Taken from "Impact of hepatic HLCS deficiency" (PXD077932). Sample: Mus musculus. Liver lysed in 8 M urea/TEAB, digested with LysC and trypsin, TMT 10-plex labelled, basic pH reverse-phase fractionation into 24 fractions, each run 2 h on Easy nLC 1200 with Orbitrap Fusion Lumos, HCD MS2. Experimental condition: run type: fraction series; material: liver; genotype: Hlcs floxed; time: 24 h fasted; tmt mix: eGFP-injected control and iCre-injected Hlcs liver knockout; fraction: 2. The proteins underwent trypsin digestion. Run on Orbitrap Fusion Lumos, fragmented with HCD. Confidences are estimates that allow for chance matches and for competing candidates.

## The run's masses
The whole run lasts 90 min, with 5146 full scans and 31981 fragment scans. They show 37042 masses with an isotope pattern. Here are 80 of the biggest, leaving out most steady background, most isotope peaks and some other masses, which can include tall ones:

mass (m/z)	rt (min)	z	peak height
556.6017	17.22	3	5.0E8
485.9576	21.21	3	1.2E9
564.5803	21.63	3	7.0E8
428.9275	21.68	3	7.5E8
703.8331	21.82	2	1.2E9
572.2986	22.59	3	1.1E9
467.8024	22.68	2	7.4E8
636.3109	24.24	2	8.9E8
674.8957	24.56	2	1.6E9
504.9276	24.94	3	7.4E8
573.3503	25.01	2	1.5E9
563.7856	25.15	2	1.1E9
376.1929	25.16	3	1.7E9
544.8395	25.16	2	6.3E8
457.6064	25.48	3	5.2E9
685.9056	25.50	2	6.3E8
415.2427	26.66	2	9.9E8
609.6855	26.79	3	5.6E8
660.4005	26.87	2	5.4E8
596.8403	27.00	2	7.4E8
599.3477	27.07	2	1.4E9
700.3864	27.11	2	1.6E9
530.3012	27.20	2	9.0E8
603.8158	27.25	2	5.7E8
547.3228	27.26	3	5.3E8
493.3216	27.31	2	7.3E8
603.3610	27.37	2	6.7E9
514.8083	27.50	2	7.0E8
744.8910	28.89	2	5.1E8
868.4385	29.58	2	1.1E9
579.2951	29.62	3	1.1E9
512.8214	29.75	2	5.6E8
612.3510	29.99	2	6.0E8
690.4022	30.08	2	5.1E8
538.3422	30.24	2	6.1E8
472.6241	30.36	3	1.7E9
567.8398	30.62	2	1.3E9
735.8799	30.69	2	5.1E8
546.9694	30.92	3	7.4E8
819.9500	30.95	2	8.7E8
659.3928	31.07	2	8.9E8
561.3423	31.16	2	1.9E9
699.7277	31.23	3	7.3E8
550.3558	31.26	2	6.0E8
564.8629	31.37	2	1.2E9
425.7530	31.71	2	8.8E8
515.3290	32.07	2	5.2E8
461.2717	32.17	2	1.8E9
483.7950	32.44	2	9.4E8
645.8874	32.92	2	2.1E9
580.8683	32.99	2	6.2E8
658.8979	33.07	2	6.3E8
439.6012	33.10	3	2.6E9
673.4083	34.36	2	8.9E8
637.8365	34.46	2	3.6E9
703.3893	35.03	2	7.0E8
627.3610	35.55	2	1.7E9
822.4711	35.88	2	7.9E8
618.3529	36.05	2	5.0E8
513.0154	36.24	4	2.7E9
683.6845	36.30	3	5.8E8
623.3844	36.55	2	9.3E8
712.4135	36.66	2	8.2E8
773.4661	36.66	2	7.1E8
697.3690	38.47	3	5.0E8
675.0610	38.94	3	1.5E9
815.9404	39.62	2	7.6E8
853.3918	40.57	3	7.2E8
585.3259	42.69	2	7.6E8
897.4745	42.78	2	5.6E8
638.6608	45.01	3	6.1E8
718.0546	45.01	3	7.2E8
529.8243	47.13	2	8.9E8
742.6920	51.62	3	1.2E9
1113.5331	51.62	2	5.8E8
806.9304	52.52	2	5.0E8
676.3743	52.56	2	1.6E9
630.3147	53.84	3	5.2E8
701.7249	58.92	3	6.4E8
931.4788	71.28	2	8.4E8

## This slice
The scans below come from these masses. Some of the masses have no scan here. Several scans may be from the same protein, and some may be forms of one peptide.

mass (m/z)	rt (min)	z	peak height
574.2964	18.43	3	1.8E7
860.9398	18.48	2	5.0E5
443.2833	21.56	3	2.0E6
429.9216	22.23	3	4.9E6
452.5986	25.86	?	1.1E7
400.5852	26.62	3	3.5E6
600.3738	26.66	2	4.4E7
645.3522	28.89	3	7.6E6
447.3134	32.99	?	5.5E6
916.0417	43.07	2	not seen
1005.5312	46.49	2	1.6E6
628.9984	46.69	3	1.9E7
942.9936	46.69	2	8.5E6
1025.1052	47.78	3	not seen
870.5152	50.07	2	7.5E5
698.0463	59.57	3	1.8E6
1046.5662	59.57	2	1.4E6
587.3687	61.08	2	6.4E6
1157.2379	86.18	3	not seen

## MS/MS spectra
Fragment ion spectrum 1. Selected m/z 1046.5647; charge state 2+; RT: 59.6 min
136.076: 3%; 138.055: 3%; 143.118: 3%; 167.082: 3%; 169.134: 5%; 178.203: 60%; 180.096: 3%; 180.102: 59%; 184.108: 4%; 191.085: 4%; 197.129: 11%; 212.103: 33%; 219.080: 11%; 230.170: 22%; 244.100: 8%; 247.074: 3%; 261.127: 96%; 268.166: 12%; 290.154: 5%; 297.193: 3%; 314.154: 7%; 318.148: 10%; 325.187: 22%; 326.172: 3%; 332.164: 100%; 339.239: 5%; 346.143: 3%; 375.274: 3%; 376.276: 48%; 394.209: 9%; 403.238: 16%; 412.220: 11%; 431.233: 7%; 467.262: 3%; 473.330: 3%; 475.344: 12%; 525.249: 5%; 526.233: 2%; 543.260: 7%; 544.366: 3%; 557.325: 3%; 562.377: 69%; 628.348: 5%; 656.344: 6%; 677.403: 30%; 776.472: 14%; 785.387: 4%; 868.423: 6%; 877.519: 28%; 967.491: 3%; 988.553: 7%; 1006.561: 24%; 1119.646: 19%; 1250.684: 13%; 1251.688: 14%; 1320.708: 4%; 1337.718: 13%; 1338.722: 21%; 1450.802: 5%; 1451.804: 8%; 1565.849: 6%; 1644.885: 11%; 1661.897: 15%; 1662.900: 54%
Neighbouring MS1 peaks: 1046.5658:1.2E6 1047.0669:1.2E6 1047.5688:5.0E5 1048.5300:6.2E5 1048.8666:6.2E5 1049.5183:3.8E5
Annotation: internal PN-CO = 184.11; internal M[+15.9949]A-CO = 191.09; b2-CH4SO = 197.13; internal PN = 212.10; internal M[+15.9949]A = 219.08; intact tag = 230.17; b2 = 261.13; b3-CH4SO = 268.17; b3-H2O = 314.15; internal M[+15.9949]AV = 318.15; internal PNL = 325.19; b3 = 332.16; y1 = 376.28; a4 = 403.24; internal PNLS = 412.22; b4 = 431.23; y2 = 475.34; internal PNLSM = 543.26; y3-H2O = 544.37; y3 = 562.38; internal PNLSML = 656.34; y4 = 677.40; y5 = 776.47; y6 = 877.52; y7-H2O = 988.55; y7 = 1006.56; y8 = 1119.65; y9 = 1250.68; y9 iso1 = 1251.69; y10 = 1337.72; y10 iso1 = 1338.72; y11 = 1450.80; y11 iso1 = 1451.80; y13-NH3 = 1644.89; y13 = 1661.90
Best match: LM[+15.9949]AVPNLSMLETVDSVK[+229.1629]
Confidence in the match: 0.99
Protein: Pyridoxal phosphate homeostasis protein (Plpbp, Q9Z2Y8)

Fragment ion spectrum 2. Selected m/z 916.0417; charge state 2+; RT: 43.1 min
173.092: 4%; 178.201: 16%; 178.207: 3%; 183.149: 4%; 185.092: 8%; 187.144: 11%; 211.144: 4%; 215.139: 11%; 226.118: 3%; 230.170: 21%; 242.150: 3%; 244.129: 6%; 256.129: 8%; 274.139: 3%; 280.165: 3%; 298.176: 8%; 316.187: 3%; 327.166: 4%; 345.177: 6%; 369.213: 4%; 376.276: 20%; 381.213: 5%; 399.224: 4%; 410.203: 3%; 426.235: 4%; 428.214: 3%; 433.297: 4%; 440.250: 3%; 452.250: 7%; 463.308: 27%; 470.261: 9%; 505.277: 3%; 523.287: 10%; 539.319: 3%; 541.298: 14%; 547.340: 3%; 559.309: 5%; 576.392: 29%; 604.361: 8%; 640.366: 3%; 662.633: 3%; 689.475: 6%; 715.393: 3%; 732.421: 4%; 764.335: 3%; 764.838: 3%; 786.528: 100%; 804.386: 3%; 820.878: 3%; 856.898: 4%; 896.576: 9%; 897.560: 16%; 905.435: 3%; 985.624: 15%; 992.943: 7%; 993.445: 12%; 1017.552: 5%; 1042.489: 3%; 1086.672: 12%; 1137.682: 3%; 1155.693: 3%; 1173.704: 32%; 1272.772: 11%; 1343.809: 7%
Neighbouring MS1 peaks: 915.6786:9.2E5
Annotation: internal TA = 173.09; internal PI-CO = 183.15; a2 = 187.14; internal PI = 211.14; b2 = 215.14; internal QP = 226.12; intact tag = 230.17; internal AAV = 242.15; internal TAA = 244.13; internal TTA-H2O = 256.13; internal TTA = 274.14; b3-H2O = 298.18; b3 = 316.19; internal TTAA = 345.18; y1 = 376.28; b4-H2O = 399.22; y2 = 463.31; b5-H2O = 470.26; b6-H2O = 541.30; b6 = 559.31; y3 = 576.39; b7-H2O = 640.37; y4 = 689.48; y5 = 786.53; y6-H2O = 896.58; y6-NH3 = 897.56; y7 = 985.62; y8 = 1086.67; y9-H2O = 1155.69; y9 = 1173.70; y10 = 1272.77; y11 = 1343.81
Best match: TLTTAAVSTAQPILSK[+229.1629]
Confidence in the match: 0.99
Protein: Perilipin-3 (Plin3, Q9DBG5)

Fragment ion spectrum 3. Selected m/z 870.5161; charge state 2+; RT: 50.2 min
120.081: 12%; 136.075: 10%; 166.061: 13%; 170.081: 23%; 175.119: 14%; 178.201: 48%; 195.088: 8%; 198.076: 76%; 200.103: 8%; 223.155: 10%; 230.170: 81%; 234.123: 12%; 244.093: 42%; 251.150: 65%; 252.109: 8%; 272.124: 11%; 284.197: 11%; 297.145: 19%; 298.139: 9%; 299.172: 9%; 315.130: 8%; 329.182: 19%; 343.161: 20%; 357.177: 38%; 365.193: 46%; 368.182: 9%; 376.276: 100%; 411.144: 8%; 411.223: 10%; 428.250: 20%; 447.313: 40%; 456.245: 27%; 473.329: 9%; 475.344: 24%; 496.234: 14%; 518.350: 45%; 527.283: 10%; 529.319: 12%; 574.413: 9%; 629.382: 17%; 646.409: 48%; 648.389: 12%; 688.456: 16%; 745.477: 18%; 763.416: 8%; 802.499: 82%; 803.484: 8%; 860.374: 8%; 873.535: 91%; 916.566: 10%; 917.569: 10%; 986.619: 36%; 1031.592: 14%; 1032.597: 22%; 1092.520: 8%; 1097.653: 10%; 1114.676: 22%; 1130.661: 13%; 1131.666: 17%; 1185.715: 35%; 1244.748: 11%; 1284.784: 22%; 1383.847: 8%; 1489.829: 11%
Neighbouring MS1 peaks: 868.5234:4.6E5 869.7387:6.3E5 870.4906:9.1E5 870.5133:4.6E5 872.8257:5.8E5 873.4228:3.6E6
Annotation: internal AQ = 200.10; intact tag = 230.17; b3 = 244.09; internal ALV = 284.20; internal VAQ = 299.17; a4 = 329.18; b4 = 357.18; y1 = 376.28; a5 = 428.25; y2 = 447.31; b5 = 456.25; y3 = 518.35; y4-NH3 = 629.38; y4 = 646.41; y5 = 745.48; y6 = 802.50; y7 = 873.54; y8 = 986.62; y9-NH3 = 1097.65; y9 = 1114.68; y10 = 1185.72; y11 = 1284.78; y12 = 1383.85
Best match: GDALVVAQLAGVQAAK[+229.1629]
Confidence in the match: 0.99
Protein: Molybdenum cofactor biosynthesis protein 1 (Mocs1, Q5RKZ7)

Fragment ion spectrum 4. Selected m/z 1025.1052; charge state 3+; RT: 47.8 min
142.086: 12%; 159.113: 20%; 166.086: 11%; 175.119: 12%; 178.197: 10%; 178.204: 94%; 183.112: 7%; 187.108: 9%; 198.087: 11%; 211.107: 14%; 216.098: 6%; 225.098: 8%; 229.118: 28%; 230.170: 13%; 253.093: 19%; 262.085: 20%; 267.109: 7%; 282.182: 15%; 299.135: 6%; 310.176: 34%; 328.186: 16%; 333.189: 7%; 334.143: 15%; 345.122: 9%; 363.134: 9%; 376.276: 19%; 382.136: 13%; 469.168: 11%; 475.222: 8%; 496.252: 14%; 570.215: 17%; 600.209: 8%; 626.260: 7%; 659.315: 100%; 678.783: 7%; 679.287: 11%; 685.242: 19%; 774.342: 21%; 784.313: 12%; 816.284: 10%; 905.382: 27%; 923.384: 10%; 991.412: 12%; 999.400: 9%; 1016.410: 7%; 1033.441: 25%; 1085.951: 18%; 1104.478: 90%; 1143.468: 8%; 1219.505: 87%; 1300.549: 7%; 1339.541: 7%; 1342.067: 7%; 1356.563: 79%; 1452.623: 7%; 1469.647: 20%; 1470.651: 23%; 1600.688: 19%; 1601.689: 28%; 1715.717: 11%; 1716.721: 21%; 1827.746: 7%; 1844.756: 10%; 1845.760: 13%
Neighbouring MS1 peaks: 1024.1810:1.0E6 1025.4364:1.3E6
Annotation: b1 = 142.09; internal SV-CO = 159.11; y1 = 175.12; internal SV = 187.11; internal NT-H2O = 198.09; b2-H2O = 211.11; internal NT = 216.10; internal SH = 225.10; b2 = 229.12; internal HD = 253.09; internal M[+15.9949]N = 262.09; internal HE = 267.11; b3-H2O = 310.18; b3 = 328.19; y3 = 333.19; internal SVM[+15.9949] = 334.14; internal M[+15.9949]NT-H2O = 345.12; internal M[+15.9949]NT = 363.13; internal HED = 382.14; internal SHED = 469.17; b4 = 475.22; y4 = 496.25; y5 = 659.32; y11 2+ = 678.78; y11 2+ iso1 = 679.29; y6 = 774.34; y7 = 905.38; y16 2+ = 991.41; y8-NH3 = 1016.41; y8 = 1033.44; y9 = 1104.48; y10 = 1219.51; y11-NH3 = 1339.54; y11 = 1356.56; y12-NH3 = 1452.62; y12 = 1469.65; y12 iso1 = 1470.65; y13 = 1600.69; y13 iso1 = 1601.69; y14 = 1715.72; y14 iso1 = 1716.72; y15-NH3 = 1827.75; y15 = 1844.76; y15 iso1 = 1845.76
Best match: [+42.0106]-VSVM[+15.9949]NTVDTSHEDMIHDAQMDYYGTR
Confidence in the match: 0.99
Protein: Protein SEC13 homolog (Sec13, Q9D1M0)

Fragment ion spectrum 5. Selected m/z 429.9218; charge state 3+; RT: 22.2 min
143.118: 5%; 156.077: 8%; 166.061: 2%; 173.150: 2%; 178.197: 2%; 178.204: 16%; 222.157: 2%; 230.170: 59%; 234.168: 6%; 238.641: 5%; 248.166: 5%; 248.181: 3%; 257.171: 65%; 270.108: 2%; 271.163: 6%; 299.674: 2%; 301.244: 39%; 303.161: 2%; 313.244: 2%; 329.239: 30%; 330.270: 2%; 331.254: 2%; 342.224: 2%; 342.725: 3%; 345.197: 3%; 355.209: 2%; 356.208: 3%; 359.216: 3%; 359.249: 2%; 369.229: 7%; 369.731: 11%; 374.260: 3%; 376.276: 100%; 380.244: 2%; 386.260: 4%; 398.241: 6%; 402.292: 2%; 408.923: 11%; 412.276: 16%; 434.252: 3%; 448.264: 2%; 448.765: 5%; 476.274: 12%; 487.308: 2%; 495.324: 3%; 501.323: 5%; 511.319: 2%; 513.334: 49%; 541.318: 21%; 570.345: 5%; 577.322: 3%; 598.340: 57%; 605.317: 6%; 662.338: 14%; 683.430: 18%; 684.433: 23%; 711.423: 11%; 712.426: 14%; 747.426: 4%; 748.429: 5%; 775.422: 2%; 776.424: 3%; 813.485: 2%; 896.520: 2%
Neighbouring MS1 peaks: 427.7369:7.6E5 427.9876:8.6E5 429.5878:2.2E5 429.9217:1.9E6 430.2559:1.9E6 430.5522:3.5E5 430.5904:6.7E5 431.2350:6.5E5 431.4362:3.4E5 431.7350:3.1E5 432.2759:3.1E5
Annotation: intact tag = 230.17; y2 2+ = 257.17; a1 = 301.24; b1 = 329.24; y4 2+ = 342.22; y1-NH3 = 359.25; y1 = 376.28; b2-CH4SO = 412.28; b2 = 476.27; y2-H2O = 495.32; y2 = 513.33; b3-CH4SO = 541.32; a3 = 577.32; b4-CH4SO = 598.34; b3 = 605.32; b4 = 662.34; b5-CH4SO = 711.42; a5 = 747.43; b5 = 775.42
Best match: [+229.1629]-VM[+15.9949]EGIHK[+229.1629]
Confidence in the match: 0.99
Protein: Molybdenum cofactor biosynthesis protein 1 (Mocs1, Q5RKZ7)

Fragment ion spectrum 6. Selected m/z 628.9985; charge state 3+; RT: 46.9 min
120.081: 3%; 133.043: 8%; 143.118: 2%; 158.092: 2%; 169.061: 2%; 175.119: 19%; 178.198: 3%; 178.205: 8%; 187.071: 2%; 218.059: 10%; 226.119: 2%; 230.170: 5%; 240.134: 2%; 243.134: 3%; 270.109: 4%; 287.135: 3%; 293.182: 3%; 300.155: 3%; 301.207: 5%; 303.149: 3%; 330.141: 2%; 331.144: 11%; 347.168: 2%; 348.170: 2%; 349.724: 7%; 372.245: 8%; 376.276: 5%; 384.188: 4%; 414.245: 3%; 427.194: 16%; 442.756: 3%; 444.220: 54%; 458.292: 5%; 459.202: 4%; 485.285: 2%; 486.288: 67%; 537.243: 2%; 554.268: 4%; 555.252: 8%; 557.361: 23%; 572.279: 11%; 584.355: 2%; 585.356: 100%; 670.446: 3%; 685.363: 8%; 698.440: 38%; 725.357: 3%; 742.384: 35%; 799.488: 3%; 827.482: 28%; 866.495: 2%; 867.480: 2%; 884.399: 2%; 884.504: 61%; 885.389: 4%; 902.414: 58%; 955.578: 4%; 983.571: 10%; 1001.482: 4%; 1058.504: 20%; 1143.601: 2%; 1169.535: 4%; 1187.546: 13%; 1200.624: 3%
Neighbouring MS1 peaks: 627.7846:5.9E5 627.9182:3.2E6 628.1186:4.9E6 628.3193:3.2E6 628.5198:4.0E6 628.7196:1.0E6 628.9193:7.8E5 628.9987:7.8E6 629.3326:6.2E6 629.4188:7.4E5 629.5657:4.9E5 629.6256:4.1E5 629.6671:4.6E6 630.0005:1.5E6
Annotation: Imm-C(cam) = 133.04; y1-NH3 = 158.09; internal EG-H2O = 169.06; y1 = 175.12; internal EG = 187.07; internal C[+57.0215]G = 218.06; internal QP = 226.12; intact tag = 230.17; internal LE = 243.13; internal PGD = 270.11; internal LEG = 300.16; b1 = 301.21; y3-NH3 = 330.14; internal C[+57.0215]GL = 331.14; y3 = 347.17; b2 = 372.25; y4-NH3 = 427.19; y4 = 444.22; a3 = 458.29; internal C[+57.0215]GLQ = 459.20; b3 = 486.29; y5-H2O = 554.27; y5-NH3 = 555.25; a4 = 557.36; y5 = 572.28; b4 = 585.36; a5 = 670.45; y6 = 685.36; b5 = 698.44; y7-NH3 = 725.36; y7 = 742.38; a6 = 799.49; b6 = 827.48; b7-H2O = 866.50; b7-NH3 = 867.48; y8-H2O = 884.40; b7 = 884.50; y8-NH3 = 885.39; y8 = 902.41; a8 = 955.58; b8 = 983.57; y9 = 1001.48; y10 = 1058.50; b9 = 1143.60; y11-H2O = 1169.54; y11 = 1187.55; b10 = 1200.62
Best match: [+229.1629]-AANVLEGVC[+57.0215]GLQPGDR
Confidence in the match: 0.99
Protein: Acyl-coenzyme A synthetase ACSM5, mitochondrial (Acsm5, Q8BGA8)

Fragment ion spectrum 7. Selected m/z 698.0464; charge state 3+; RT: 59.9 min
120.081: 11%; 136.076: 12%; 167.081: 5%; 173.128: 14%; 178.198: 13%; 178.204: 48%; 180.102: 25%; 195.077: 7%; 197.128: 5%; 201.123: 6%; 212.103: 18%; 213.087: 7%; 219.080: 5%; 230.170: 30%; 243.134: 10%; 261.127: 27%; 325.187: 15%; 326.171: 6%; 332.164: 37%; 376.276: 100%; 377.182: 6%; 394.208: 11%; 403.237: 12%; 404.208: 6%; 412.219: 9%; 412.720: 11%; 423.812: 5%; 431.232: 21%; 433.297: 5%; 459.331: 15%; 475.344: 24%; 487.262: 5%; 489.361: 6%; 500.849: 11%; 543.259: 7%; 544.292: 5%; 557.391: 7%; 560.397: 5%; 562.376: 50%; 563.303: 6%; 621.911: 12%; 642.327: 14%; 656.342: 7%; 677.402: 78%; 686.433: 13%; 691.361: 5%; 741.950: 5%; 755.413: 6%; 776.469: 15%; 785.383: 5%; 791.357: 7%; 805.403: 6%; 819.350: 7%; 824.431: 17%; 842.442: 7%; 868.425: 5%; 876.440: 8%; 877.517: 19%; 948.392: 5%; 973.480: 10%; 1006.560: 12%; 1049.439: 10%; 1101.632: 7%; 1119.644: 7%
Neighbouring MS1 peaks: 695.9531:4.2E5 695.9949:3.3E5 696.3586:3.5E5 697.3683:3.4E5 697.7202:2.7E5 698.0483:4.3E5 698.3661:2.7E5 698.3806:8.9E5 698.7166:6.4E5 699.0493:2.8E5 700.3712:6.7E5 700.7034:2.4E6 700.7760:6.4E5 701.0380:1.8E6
Same neutral mass as scan 1, at another charge and at about the same time. Recurring here: that scan's y1, y2, y3, y4, y5, y6, y7 and y8.
Annotation: internal LS-CO = 173.13; b2-CH4SO = 197.13; internal LS = 201.12; internal PN = 212.10; internal M[+15.9949]A = 219.08; intact tag = 230.17; internal LE = 243.13; b2 = 261.13; internal PNL = 325.19; b3 = 332.16; y1 = 376.28; a4 = 403.24; internal PNLS = 412.22; b4 = 431.23; y2 = 475.34; internal PNLSM = 543.26; y3 = 562.38; b6 = 642.33; internal PNLSML = 656.34; y4 = 677.40; b7 = 755.41; y5 = 776.47; b8-H2O = 824.43; b8 = 842.44; y6 = 877.52; b9 = 973.48; y7 = 1006.56; y8-H2O = 1101.63; y8 = 1119.64
Best match: LM[+15.9949]AVPNLSMLETVDSVK[+229.1629]
Confidence in the match: 0.99
Protein: Pyridoxal phosphate homeostasis protein (Plpbp, Q9Z2Y8)

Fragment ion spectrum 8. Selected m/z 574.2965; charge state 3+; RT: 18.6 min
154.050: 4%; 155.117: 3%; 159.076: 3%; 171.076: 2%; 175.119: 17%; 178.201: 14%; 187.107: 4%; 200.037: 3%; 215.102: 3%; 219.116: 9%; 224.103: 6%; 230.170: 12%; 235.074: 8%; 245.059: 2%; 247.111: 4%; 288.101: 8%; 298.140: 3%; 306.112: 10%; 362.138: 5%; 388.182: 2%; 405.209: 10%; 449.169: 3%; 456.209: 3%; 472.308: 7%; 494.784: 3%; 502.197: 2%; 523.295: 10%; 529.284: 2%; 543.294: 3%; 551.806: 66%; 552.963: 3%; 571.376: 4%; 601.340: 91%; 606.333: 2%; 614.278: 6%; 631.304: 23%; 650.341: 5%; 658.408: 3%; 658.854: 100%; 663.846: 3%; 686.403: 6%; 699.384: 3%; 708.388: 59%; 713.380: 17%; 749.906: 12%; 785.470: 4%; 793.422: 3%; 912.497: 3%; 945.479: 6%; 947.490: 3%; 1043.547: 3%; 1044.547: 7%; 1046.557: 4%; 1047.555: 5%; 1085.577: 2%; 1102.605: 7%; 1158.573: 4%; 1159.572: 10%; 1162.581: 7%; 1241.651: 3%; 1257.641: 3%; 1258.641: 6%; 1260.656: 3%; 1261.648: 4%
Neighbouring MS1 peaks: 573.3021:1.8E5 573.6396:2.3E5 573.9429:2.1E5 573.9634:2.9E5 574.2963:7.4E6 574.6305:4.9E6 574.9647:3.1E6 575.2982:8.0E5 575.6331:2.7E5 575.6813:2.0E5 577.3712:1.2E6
Annotation: b2 = 159.08; y1 = 175.12; internal VD-CO = 187.11; internal VD = 215.10; internal M[+15.9949]V-CO = 219.12; intact tag = 230.17; internal SM[+15.9949] = 235.07; internal M[+15.9949]V = 247.11; b3-H2O = 288.10; b3 = 306.11; internal M[+15.9949]VD = 362.14; y3-NH3 = 388.18; y3 = 405.21; internal SM[+15.9949]VD = 449.17; b5-CH4SO = 456.21; internal GGK[+229.1629] = 472.31; y6 2+ = 494.78; b5-H2O = 502.20; y7 2+ = 523.30; y8-NH3 2+ = 543.29; y8 2+ = 551.81; precursor-CH4SO 3+ = 552.96; internal VGGK[+229.1629] = 571.38; y9 2+ = 601.34; y5-NH3 = 614.28; y5 = 631.30; y10-NH3 2+ = 650.34; y10 2+ = 658.85; y11-H2O 2+ = 699.38; y11 2+ = 708.39; y8-NH3 = 1085.58; y8 = 1102.61
Best match: ASM[+15.9949]VDVGGK[+229.1629]PETER
Confidence in the match: 0.99
Protein: Molybdenum cofactor biosynthesis protein 1 (Mocs1, Q5RKZ7)

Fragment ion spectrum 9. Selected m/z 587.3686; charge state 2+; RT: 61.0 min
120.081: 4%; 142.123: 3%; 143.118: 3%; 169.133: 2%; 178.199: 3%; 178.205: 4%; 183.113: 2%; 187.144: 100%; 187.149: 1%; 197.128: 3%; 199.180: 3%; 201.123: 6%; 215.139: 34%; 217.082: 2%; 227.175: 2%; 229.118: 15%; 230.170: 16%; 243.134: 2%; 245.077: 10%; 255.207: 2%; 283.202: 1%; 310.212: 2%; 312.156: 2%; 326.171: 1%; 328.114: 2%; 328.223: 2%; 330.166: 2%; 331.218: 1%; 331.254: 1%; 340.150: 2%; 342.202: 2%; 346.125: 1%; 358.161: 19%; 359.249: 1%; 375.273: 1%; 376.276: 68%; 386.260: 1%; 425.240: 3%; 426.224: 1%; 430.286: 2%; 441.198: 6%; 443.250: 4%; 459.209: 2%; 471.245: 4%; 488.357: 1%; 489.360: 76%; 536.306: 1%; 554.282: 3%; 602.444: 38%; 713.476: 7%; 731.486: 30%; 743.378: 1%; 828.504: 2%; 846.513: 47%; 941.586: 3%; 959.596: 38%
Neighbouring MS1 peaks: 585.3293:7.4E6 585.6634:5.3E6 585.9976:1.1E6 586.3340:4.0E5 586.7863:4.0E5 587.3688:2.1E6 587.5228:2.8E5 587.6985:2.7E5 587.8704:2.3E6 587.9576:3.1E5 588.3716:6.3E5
Annotation: a2 = 187.14; b2-H2O = 197.13; internal IL-CO = 199.18; internal LD-CO = 201.12; b2 = 215.14; internal DE-CO = 217.08; internal IL = 227.18; internal LD = 229.12; intact tag = 230.17; internal EL = 243.13; internal DE = 245.08; b3-H2O = 310.21; b3 = 328.22; internal LDE-H2O = 340.15; internal ILD = 342.20; internal LDE = 358.16; y1-NH3 = 359.25; y1 = 376.28; b4-H2O = 425.24; b4 = 443.25; internal ILDE = 471.25; y2 = 489.36; b5-H2O = 554.28; y3 = 602.44; y4-H2O = 713.48; y4 = 731.49; y5-H2O = 828.50; y5 = 846.51; y6-H2O = 941.59; y6 = 959.60
Best match: TILDELLK[+229.1629]
Confidence in the match: 0.99
Protein: UDP-glucuronosyltransferase (Ugt2b34, Q8K154)

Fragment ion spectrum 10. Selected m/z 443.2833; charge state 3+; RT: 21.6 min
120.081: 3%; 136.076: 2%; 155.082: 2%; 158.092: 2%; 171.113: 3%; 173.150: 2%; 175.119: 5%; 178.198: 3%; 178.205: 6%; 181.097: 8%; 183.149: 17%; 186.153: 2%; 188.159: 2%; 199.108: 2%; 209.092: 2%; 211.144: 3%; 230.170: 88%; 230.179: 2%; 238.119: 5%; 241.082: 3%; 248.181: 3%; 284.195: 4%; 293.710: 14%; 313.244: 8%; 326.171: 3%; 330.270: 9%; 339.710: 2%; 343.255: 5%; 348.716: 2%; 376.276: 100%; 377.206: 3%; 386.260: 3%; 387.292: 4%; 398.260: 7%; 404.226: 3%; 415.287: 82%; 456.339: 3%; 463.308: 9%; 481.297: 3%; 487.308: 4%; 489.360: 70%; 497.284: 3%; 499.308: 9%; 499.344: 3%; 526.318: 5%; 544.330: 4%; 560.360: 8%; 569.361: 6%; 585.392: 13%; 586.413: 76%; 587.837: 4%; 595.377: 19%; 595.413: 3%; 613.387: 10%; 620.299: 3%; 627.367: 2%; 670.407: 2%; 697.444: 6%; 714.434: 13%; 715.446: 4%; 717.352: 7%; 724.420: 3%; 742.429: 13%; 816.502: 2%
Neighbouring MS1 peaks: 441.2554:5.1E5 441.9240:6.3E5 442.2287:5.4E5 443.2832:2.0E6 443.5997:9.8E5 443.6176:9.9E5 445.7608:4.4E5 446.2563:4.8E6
Annotation: internal GP = 155.08; internal PT-CO = 171.11; internal PT-H2O = 181.10; internal PL-CO = 183.15; internal PT = 199.11; internal PL = 211.14; intact tag = 230.17; y3 2+ = 293.71; a1 = 330.27; y1 = 376.28; a2 = 387.29; b2-NH3 = 398.26; b2 = 415.29; y2 = 489.36; a4 = 585.39; y3 = 586.41; b4-H2O = 595.38; b4 = 613.39; y4-H2O = 697.44; a5 = 714.43; b5-H2O = 724.42; b5 = 742.43; y5 = 816.50
Best match: K[+229.1629]GPTEPLK[+229.1629]
Confidence in the match: 0.75
Next best: [+229.1629]-KGPTEPLK[+229.1629] (prob. 0.15)
The site of the modification is ambiguous.
Protein: Pyridoxal phosphate homeostasis protein (Plpbp, Q9Z2Y8)

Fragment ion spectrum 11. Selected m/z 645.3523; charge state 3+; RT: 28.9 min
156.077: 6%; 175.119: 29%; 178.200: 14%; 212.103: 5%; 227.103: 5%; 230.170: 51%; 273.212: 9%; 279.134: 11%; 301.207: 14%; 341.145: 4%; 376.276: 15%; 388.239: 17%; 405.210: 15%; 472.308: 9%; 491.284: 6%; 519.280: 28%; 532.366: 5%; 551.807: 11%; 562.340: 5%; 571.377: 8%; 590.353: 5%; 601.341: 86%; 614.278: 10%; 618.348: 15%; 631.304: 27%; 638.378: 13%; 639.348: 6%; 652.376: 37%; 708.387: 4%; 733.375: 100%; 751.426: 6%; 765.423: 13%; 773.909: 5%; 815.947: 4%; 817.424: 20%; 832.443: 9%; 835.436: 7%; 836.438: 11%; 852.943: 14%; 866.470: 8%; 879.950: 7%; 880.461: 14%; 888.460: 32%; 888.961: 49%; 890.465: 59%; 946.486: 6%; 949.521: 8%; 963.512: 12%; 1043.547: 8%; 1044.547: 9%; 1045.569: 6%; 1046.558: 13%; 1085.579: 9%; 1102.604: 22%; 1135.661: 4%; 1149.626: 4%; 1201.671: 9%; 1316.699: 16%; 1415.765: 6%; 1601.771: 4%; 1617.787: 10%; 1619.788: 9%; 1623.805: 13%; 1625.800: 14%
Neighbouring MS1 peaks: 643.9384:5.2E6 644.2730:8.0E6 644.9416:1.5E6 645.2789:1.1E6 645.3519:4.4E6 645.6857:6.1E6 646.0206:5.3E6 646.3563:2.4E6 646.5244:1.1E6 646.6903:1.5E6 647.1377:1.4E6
Compared with scan 8, the neutral mass is about 213.17 Da heavier. Recurring here: scan 8's y1, y3, y5, y8, y8 2+, y9 2+ and y11 2+. Shifted by that mass: scan 8's b3 to 519.28.
Annotation: y1 = 175.12; internal PE = 227.10; intact tag = 230.17; a1 = 273.21; b1 = 301.21; b2 = 388.24; y3 = 405.21; internal GGK[+229.1629] = 472.31; a3 = 491.28; b3 = 519.28; y8 2+ = 551.81; internal VGGK[+229.1629] = 571.38; a4 = 590.35; y9 2+ = 601.34; y5-NH3 = 614.28; b4 = 618.35; y5 = 631.30; precursor-H2O 3+ = 639.35; b9 2+ = 652.38; y11 2+ = 708.39; b5 = 733.38; b11 2+ = 765.42; y12 2+ = 773.91; b12 2+ = 815.95; y13 2+ = 817.42; b6 = 832.44; b13 2+ = 880.46; b8 = 946.49; y8-NH3 = 1085.58; y8 = 1102.60; y9 = 1201.67; y10 = 1316.70; y11 = 1415.77
Best match: [+229.1629]-ASMVDVGGK[+229.1629]PETER
Confidence in the match: 0.99
Protein: Molybdenum cofactor biosynthesis protein 1 (Mocs1, Q5RKZ7)

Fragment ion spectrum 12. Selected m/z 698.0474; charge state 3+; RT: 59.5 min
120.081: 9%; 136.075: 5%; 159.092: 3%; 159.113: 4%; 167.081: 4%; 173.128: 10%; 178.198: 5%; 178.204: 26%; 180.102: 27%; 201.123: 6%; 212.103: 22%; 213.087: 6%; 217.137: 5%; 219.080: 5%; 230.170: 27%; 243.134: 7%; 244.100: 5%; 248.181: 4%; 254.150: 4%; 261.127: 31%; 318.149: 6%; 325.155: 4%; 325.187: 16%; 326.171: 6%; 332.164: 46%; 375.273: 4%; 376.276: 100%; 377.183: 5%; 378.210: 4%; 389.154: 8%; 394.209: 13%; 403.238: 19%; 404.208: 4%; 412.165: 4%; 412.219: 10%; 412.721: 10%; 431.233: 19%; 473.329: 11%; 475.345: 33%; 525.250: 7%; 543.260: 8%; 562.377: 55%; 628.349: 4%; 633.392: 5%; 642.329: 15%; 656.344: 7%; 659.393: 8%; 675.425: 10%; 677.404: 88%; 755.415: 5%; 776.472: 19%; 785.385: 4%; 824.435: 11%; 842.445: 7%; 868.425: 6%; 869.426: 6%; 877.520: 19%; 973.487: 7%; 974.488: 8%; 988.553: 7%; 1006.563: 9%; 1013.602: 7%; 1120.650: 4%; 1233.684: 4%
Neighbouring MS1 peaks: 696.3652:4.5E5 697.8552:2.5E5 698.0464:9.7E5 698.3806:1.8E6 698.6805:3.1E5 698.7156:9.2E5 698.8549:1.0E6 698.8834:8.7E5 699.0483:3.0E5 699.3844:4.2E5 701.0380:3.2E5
Same precursor as scan 7 and at about the same time. Shared peaks include that scan's b9, y1, y2, y3, y4, y5, y6 and y7.
Annotation: internal LS-CO = 173.13; internal LS = 201.12; internal PN = 212.10; internal M[+15.9949]A = 219.08; intact tag = 230.17; internal LE = 243.13; b2 = 261.13; internal M[+15.9949]AV = 318.15; internal PNL = 325.19; b3 = 332.16; y1 = 376.28; a4 = 403.24; internal PNLS = 412.22; b4 = 431.23; y2 = 475.35; internal PNLSM = 543.26; y3 = 562.38; b6 = 642.33; internal PNLSML = 656.34; y4-H2O = 659.39; y4 = 677.40; b7 = 755.42; y5 = 776.47; b8-H2O = 824.44; b8 = 842.45; y6 = 877.52; b9 = 973.49; b9 iso1 = 974.49; y7-H2O = 988.55; y7 = 1006.56
Best match: LM[+15.9949]AVPNLSMLETVDSVK[+229.1629]
Confidence in the match: 0.99
Protein: Pyridoxal phosphate homeostasis protein (Plpbp, Q9Z2Y8)

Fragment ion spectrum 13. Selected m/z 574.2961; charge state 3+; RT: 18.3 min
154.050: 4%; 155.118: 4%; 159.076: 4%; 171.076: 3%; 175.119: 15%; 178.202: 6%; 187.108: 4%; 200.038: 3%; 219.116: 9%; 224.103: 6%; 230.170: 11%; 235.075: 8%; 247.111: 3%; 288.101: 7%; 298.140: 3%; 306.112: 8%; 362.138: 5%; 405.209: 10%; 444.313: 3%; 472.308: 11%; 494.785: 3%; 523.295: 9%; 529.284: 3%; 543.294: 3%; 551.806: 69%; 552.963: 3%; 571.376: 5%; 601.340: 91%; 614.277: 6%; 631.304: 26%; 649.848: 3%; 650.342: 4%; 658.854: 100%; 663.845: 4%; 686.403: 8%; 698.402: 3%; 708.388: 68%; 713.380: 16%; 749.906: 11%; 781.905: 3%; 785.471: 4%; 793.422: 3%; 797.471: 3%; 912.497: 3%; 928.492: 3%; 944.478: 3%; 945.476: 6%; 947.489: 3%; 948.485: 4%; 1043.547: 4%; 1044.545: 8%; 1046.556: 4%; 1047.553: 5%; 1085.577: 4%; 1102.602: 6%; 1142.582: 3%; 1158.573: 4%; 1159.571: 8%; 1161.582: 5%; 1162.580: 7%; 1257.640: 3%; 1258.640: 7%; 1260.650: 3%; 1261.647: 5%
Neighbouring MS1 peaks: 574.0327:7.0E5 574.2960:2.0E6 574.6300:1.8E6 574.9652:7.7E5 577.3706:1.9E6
The same precursor as scan 8 and at about the same time. Recurring here: that scan's y5, y6 2+, y7 2+, y8, y8 2+, y9 2+, y10 2+ and y11 2+.
Annotation: b2 = 159.08; y1 = 175.12; internal M[+15.9949]V-CO = 219.12; intact tag = 230.17; internal SM[+15.9949] = 235.08; internal M[+15.9949]V = 247.11; b3-H2O = 288.10; b3 = 306.11; internal M[+15.9949]VD = 362.14; y3 = 405.21; internal GGK[+229.1629] = 472.31; y6 2+ = 494.79; y7 2+ = 523.30; y8-NH3 2+ = 543.29; y8 2+ = 551.81; precursor-CH4SO 3+ = 552.96; internal VGGK[+229.1629] = 571.38; y9 2+ = 601.34; y5-NH3 = 614.28; y5 = 631.30; y10-H2O 2+ = 649.85; y10-NH3 2+ = 650.34; y10 2+ = 658.85; y11 2+ = 708.39; y12-CH4SO 2+ = 749.91; y12 2+ = 781.91; y8-NH3 = 1085.58; y8 = 1102.60
Best match: ASM[+15.9949]VDVGGK[+229.1629]PETER
Confidence in the match: 0.99
Protein: Molybdenum cofactor biosynthesis protein 1 (Mocs1, Q5RKZ7)

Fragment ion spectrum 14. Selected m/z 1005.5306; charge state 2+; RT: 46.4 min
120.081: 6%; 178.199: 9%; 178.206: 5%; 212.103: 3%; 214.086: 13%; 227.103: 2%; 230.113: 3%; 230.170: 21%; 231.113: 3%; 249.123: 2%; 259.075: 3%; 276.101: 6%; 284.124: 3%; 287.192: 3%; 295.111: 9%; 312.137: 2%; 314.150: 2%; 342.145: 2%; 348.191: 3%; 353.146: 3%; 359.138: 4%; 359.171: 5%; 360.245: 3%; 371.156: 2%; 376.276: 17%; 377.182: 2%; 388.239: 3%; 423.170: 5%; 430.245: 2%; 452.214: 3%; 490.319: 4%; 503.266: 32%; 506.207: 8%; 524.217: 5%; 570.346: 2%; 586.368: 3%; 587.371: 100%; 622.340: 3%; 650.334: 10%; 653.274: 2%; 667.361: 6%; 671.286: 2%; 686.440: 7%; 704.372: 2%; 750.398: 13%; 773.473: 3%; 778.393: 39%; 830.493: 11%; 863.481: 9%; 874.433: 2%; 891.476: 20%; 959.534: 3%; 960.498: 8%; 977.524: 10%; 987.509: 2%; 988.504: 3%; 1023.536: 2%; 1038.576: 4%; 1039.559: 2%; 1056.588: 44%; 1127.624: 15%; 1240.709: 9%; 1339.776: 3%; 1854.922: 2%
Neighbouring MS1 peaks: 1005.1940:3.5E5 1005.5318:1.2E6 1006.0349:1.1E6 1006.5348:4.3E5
Annotation: Imm-F = 120.08; internal PN = 212.10; internal PE = 227.10; internal QT = 230.11; intact tag = 230.17; b2-CH4SO = 231.11; internal TF = 249.12; internal M[+15.9949]Q = 276.10; internal PEG = 284.12; b2 = 295.11; internal TFV = 348.19; b3-CH4SO = 359.17; internal PEGS = 371.16; y1 = 376.28; internal QTF = 377.18; b3 = 423.17; y2 = 490.32; b4-H2O = 506.21; b4 = 524.22; y3-NH3 = 570.35; y3 = 587.37; b5-H2O = 653.27; b5 = 671.29; y4 = 686.44; y5 = 773.47; y6 = 830.49; y7 = 959.53; y8-H2O = 1038.58; y8-NH3 = 1039.56; y8 = 1056.59; y9 = 1127.62; y10 = 1240.71; y11 = 1339.78
Best match: FM[+15.9949]QTFVLAPEGSVPNK[+229.1629]
Confidence in the match: 0.99
Protein: Ras GTPase-activating protein-binding protein 2 (G3bp2, P97379)

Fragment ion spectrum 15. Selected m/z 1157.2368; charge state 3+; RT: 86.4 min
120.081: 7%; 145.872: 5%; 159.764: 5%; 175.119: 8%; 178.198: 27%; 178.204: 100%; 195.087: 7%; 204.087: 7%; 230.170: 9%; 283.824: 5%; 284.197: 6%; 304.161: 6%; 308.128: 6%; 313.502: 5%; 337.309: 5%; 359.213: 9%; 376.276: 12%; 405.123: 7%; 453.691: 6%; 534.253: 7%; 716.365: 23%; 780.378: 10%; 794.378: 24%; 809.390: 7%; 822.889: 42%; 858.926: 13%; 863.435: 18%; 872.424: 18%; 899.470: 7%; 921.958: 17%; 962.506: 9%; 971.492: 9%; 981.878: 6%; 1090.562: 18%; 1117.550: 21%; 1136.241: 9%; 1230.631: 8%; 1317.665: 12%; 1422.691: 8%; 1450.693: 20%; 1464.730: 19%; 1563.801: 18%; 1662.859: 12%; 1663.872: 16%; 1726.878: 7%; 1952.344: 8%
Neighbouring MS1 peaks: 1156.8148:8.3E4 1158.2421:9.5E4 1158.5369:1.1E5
Annotation: Imm-F = 120.08; y1 = 175.12; intact tag = 230.17; y2 = 304.16; b1 = 359.21; y4 = 534.25; b4 = 716.37; b12 2+ = 794.38; b13 2+ = 822.89; b5 = 863.44; b14 2+ = 872.42; b15 2+ = 921.96; b6 = 962.51; b16 2+ = 971.49; b7 = 1090.56; y11-CH4SO = 1117.55; y12-CH4SO = 1230.63; y13-CH4SO = 1317.67; a11 = 1422.69; b11 = 1450.69; y14-CH4SO = 1464.73; y15-CH4SO = 1563.80; y16 = 1726.88
Best match: [+229.1629]-EIEDFVQSSGEHGVVVFSLGSM[+15.9949]VGSITEER
Confidence in the match: 0.90
Protein: UDP-glucuronosyltransferase (Ugt2b34, Q8K154)

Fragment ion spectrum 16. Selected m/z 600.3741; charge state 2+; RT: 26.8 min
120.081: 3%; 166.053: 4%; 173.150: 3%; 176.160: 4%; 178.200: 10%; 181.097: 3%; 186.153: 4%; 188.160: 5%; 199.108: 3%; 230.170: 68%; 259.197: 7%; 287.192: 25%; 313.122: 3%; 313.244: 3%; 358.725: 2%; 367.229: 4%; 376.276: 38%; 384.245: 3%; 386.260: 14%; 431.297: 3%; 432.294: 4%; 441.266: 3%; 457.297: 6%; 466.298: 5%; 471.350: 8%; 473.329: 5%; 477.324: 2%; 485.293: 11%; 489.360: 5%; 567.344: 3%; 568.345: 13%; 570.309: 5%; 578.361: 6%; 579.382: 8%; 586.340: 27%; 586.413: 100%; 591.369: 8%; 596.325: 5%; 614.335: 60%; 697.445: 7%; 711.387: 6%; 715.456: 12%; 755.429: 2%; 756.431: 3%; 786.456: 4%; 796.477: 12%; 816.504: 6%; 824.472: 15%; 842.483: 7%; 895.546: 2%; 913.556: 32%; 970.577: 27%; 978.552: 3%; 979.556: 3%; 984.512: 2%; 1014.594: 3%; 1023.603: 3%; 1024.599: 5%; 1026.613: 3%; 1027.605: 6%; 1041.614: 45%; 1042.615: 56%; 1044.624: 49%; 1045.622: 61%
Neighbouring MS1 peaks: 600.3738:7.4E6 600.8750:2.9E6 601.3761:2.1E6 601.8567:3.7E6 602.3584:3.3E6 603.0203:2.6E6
Annotation: internal PT-H2O = 181.10; internal PT = 199.11; intact tag = 230.17; a1 = 259.20; b1 = 287.19; y1 = 376.28; b2 = 384.25; a3 = 457.30; y2-H2O = 471.35; b3 = 485.29; y2 = 489.36; a4 = 586.34; y3 = 586.41; precursor-H2O 2+ = 591.37; b4-H2O = 596.33; b4 = 614.34; y4-H2O = 697.45; b5 = 711.39; y4 = 715.46; a6 = 796.48; y5 = 816.50; b6 = 824.47; y6-H2O = 895.55; y6 = 913.56
Best match: [+229.1629]-GPTEPLK[+229.1629]
Confidence in the match: 0.99
Protein: Pyridoxal phosphate homeostasis protein (Plpbp, Q9Z2Y8)

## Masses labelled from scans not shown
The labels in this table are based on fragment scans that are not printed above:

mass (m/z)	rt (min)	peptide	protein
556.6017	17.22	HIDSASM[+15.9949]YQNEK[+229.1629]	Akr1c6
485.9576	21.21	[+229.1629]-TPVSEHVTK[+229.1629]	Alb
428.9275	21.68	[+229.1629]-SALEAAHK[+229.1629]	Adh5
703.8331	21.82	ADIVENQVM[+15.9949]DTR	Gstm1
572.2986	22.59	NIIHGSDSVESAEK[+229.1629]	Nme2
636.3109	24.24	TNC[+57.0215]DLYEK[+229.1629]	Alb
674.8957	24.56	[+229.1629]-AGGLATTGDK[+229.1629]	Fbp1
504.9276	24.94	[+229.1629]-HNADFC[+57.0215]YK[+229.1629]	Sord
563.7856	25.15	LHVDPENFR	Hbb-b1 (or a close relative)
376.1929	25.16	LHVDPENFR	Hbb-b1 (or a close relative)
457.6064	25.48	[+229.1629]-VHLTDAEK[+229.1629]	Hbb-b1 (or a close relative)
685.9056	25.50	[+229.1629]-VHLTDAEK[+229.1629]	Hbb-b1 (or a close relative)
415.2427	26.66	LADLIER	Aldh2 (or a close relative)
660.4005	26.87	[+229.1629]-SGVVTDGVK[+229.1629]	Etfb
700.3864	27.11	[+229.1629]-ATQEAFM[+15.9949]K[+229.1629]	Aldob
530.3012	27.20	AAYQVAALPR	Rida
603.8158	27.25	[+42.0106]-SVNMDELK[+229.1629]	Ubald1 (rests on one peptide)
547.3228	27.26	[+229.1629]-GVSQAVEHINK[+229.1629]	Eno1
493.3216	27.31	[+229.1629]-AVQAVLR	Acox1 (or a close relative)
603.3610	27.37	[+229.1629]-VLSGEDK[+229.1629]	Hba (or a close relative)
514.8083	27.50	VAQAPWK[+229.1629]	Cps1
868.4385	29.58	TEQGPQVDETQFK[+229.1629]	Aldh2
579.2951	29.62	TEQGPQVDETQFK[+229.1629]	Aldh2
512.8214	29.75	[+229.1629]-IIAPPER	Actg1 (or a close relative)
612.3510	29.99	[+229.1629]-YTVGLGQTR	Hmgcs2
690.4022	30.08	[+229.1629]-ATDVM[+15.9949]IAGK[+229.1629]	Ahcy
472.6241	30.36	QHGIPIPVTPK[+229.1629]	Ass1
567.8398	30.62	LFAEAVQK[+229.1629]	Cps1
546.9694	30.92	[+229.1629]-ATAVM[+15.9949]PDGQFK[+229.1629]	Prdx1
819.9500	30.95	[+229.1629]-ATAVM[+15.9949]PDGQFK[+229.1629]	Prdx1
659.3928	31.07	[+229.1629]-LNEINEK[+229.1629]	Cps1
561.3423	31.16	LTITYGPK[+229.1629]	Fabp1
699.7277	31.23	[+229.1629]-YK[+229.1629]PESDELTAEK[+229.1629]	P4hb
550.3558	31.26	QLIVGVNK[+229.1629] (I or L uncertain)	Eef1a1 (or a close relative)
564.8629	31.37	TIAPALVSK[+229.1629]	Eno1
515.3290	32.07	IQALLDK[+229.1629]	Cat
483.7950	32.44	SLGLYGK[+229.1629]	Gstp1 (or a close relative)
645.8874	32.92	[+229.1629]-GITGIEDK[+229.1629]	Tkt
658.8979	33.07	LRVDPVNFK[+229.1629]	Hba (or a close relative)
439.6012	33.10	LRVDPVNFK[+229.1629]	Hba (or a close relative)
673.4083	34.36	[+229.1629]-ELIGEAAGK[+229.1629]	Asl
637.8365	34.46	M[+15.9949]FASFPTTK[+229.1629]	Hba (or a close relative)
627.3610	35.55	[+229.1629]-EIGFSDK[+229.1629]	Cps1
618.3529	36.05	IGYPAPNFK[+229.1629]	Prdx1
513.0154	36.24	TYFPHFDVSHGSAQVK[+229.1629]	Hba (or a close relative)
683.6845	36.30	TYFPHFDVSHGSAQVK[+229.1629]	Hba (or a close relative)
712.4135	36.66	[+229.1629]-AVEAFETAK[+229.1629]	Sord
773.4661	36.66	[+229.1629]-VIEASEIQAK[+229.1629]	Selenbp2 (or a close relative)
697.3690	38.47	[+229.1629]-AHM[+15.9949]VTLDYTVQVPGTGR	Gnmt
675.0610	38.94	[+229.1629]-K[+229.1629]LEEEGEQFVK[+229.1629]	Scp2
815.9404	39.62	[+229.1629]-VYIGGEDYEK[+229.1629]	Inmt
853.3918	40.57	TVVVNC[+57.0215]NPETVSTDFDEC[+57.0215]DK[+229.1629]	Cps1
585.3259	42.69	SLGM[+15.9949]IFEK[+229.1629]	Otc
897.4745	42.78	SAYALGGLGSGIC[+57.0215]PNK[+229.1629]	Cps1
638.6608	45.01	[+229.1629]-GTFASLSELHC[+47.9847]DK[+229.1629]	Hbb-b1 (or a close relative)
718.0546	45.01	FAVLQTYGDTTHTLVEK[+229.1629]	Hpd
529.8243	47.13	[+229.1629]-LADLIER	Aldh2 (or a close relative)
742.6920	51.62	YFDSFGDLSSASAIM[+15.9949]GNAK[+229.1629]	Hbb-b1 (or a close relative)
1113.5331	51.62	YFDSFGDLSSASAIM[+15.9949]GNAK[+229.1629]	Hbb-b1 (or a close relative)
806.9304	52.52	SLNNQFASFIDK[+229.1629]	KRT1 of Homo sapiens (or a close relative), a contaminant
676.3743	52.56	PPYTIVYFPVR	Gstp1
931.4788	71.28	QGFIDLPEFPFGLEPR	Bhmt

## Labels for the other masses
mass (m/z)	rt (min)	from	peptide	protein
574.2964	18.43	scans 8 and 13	ASM[+15.9949]VDVGGK[+229.1629]PETER	Mocs1
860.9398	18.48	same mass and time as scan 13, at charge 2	ASM[+15.9949]VDVGGK[+229.1629]PETER	Mocs1
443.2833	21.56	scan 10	K[+229.1629]GPTEPLK[+229.1629] (site uncertain)	Plpbp
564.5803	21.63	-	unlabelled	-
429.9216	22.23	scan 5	[+229.1629]-VM[+15.9949]EGIHK[+229.1629]	Mocs1
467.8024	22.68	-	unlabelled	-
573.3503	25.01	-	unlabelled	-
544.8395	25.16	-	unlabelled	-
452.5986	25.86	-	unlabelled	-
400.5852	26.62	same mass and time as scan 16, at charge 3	[+229.1629]-GPTEPLK[+229.1629]	Plpbp
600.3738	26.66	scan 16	[+229.1629]-GPTEPLK[+229.1629]	Plpbp
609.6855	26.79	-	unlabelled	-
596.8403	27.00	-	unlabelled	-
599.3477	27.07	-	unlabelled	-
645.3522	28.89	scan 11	[+229.1629]-ASMVDVGGK[+229.1629]PETER	Mocs1
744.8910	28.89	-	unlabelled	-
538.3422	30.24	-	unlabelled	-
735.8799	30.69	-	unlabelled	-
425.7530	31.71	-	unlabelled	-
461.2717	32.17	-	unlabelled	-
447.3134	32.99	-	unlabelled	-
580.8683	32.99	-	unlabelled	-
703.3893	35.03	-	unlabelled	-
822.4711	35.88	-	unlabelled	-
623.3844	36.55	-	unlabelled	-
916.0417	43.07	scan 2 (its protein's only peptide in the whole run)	TLTTAAVSTAQPILSK[+229.1629]	Plin3 (rests on one peptide)
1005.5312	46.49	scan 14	FM[+15.9949]QTFVLAPEGSVPNK[+229.1629]	G3bp2
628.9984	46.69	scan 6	[+229.1629]-AANVLEGVC[+57.0215]GLQPGDR	Acsm5
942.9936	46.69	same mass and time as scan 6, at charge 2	[+229.1629]-AANVLEGVC[+57.0215]GLQPGDR	Acsm5
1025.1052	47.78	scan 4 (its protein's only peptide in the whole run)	[+42.0106]-VSVM[+15.9949]NTVDTSHEDMIHDAQMDYYGTR	Sec13 (rests on one peptide)
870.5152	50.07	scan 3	GDALVVAQLAGVQAAK[+229.1629]	Mocs1
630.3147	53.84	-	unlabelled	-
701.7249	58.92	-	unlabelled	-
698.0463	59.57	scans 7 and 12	LM[+15.9949]AVPNLSMLETVDSVK[+229.1629]	Plpbp
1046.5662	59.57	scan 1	LM[+15.9949]AVPNLSMLETVDSVK[+229.1629]	Plpbp
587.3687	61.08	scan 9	TILDELLK[+229.1629]	Ugt2b34
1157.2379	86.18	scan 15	[+229.1629]-EIEDFVQSSGEHGVVVFSLGSM[+15.9949]VGSITEER	Ugt2b34

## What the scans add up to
- Scans 1, 7, 10, 12 and 16: 3 peptides of Pyridoxal phosphate homeostasis protein (Plpbp, Q9Z2Y8). These scans cover residues 105-121 and 133-140 of its 274 residues.
- Scans 3, 5, 8, 11 and 13: 3 peptides of Molybdenum cofactor biosynthesis protein 1 (Mocs1, Q5RKZ7). These scans cover residues 199-205, 491-504 and 530-545 of its 636 residues.
- Scans 9 and 15: 2 peptides of UDP-glucuronosyltransferase (Ugt2b34, Q8K154). These scans cover residues 43-50 and 294-323 of its 532 residues.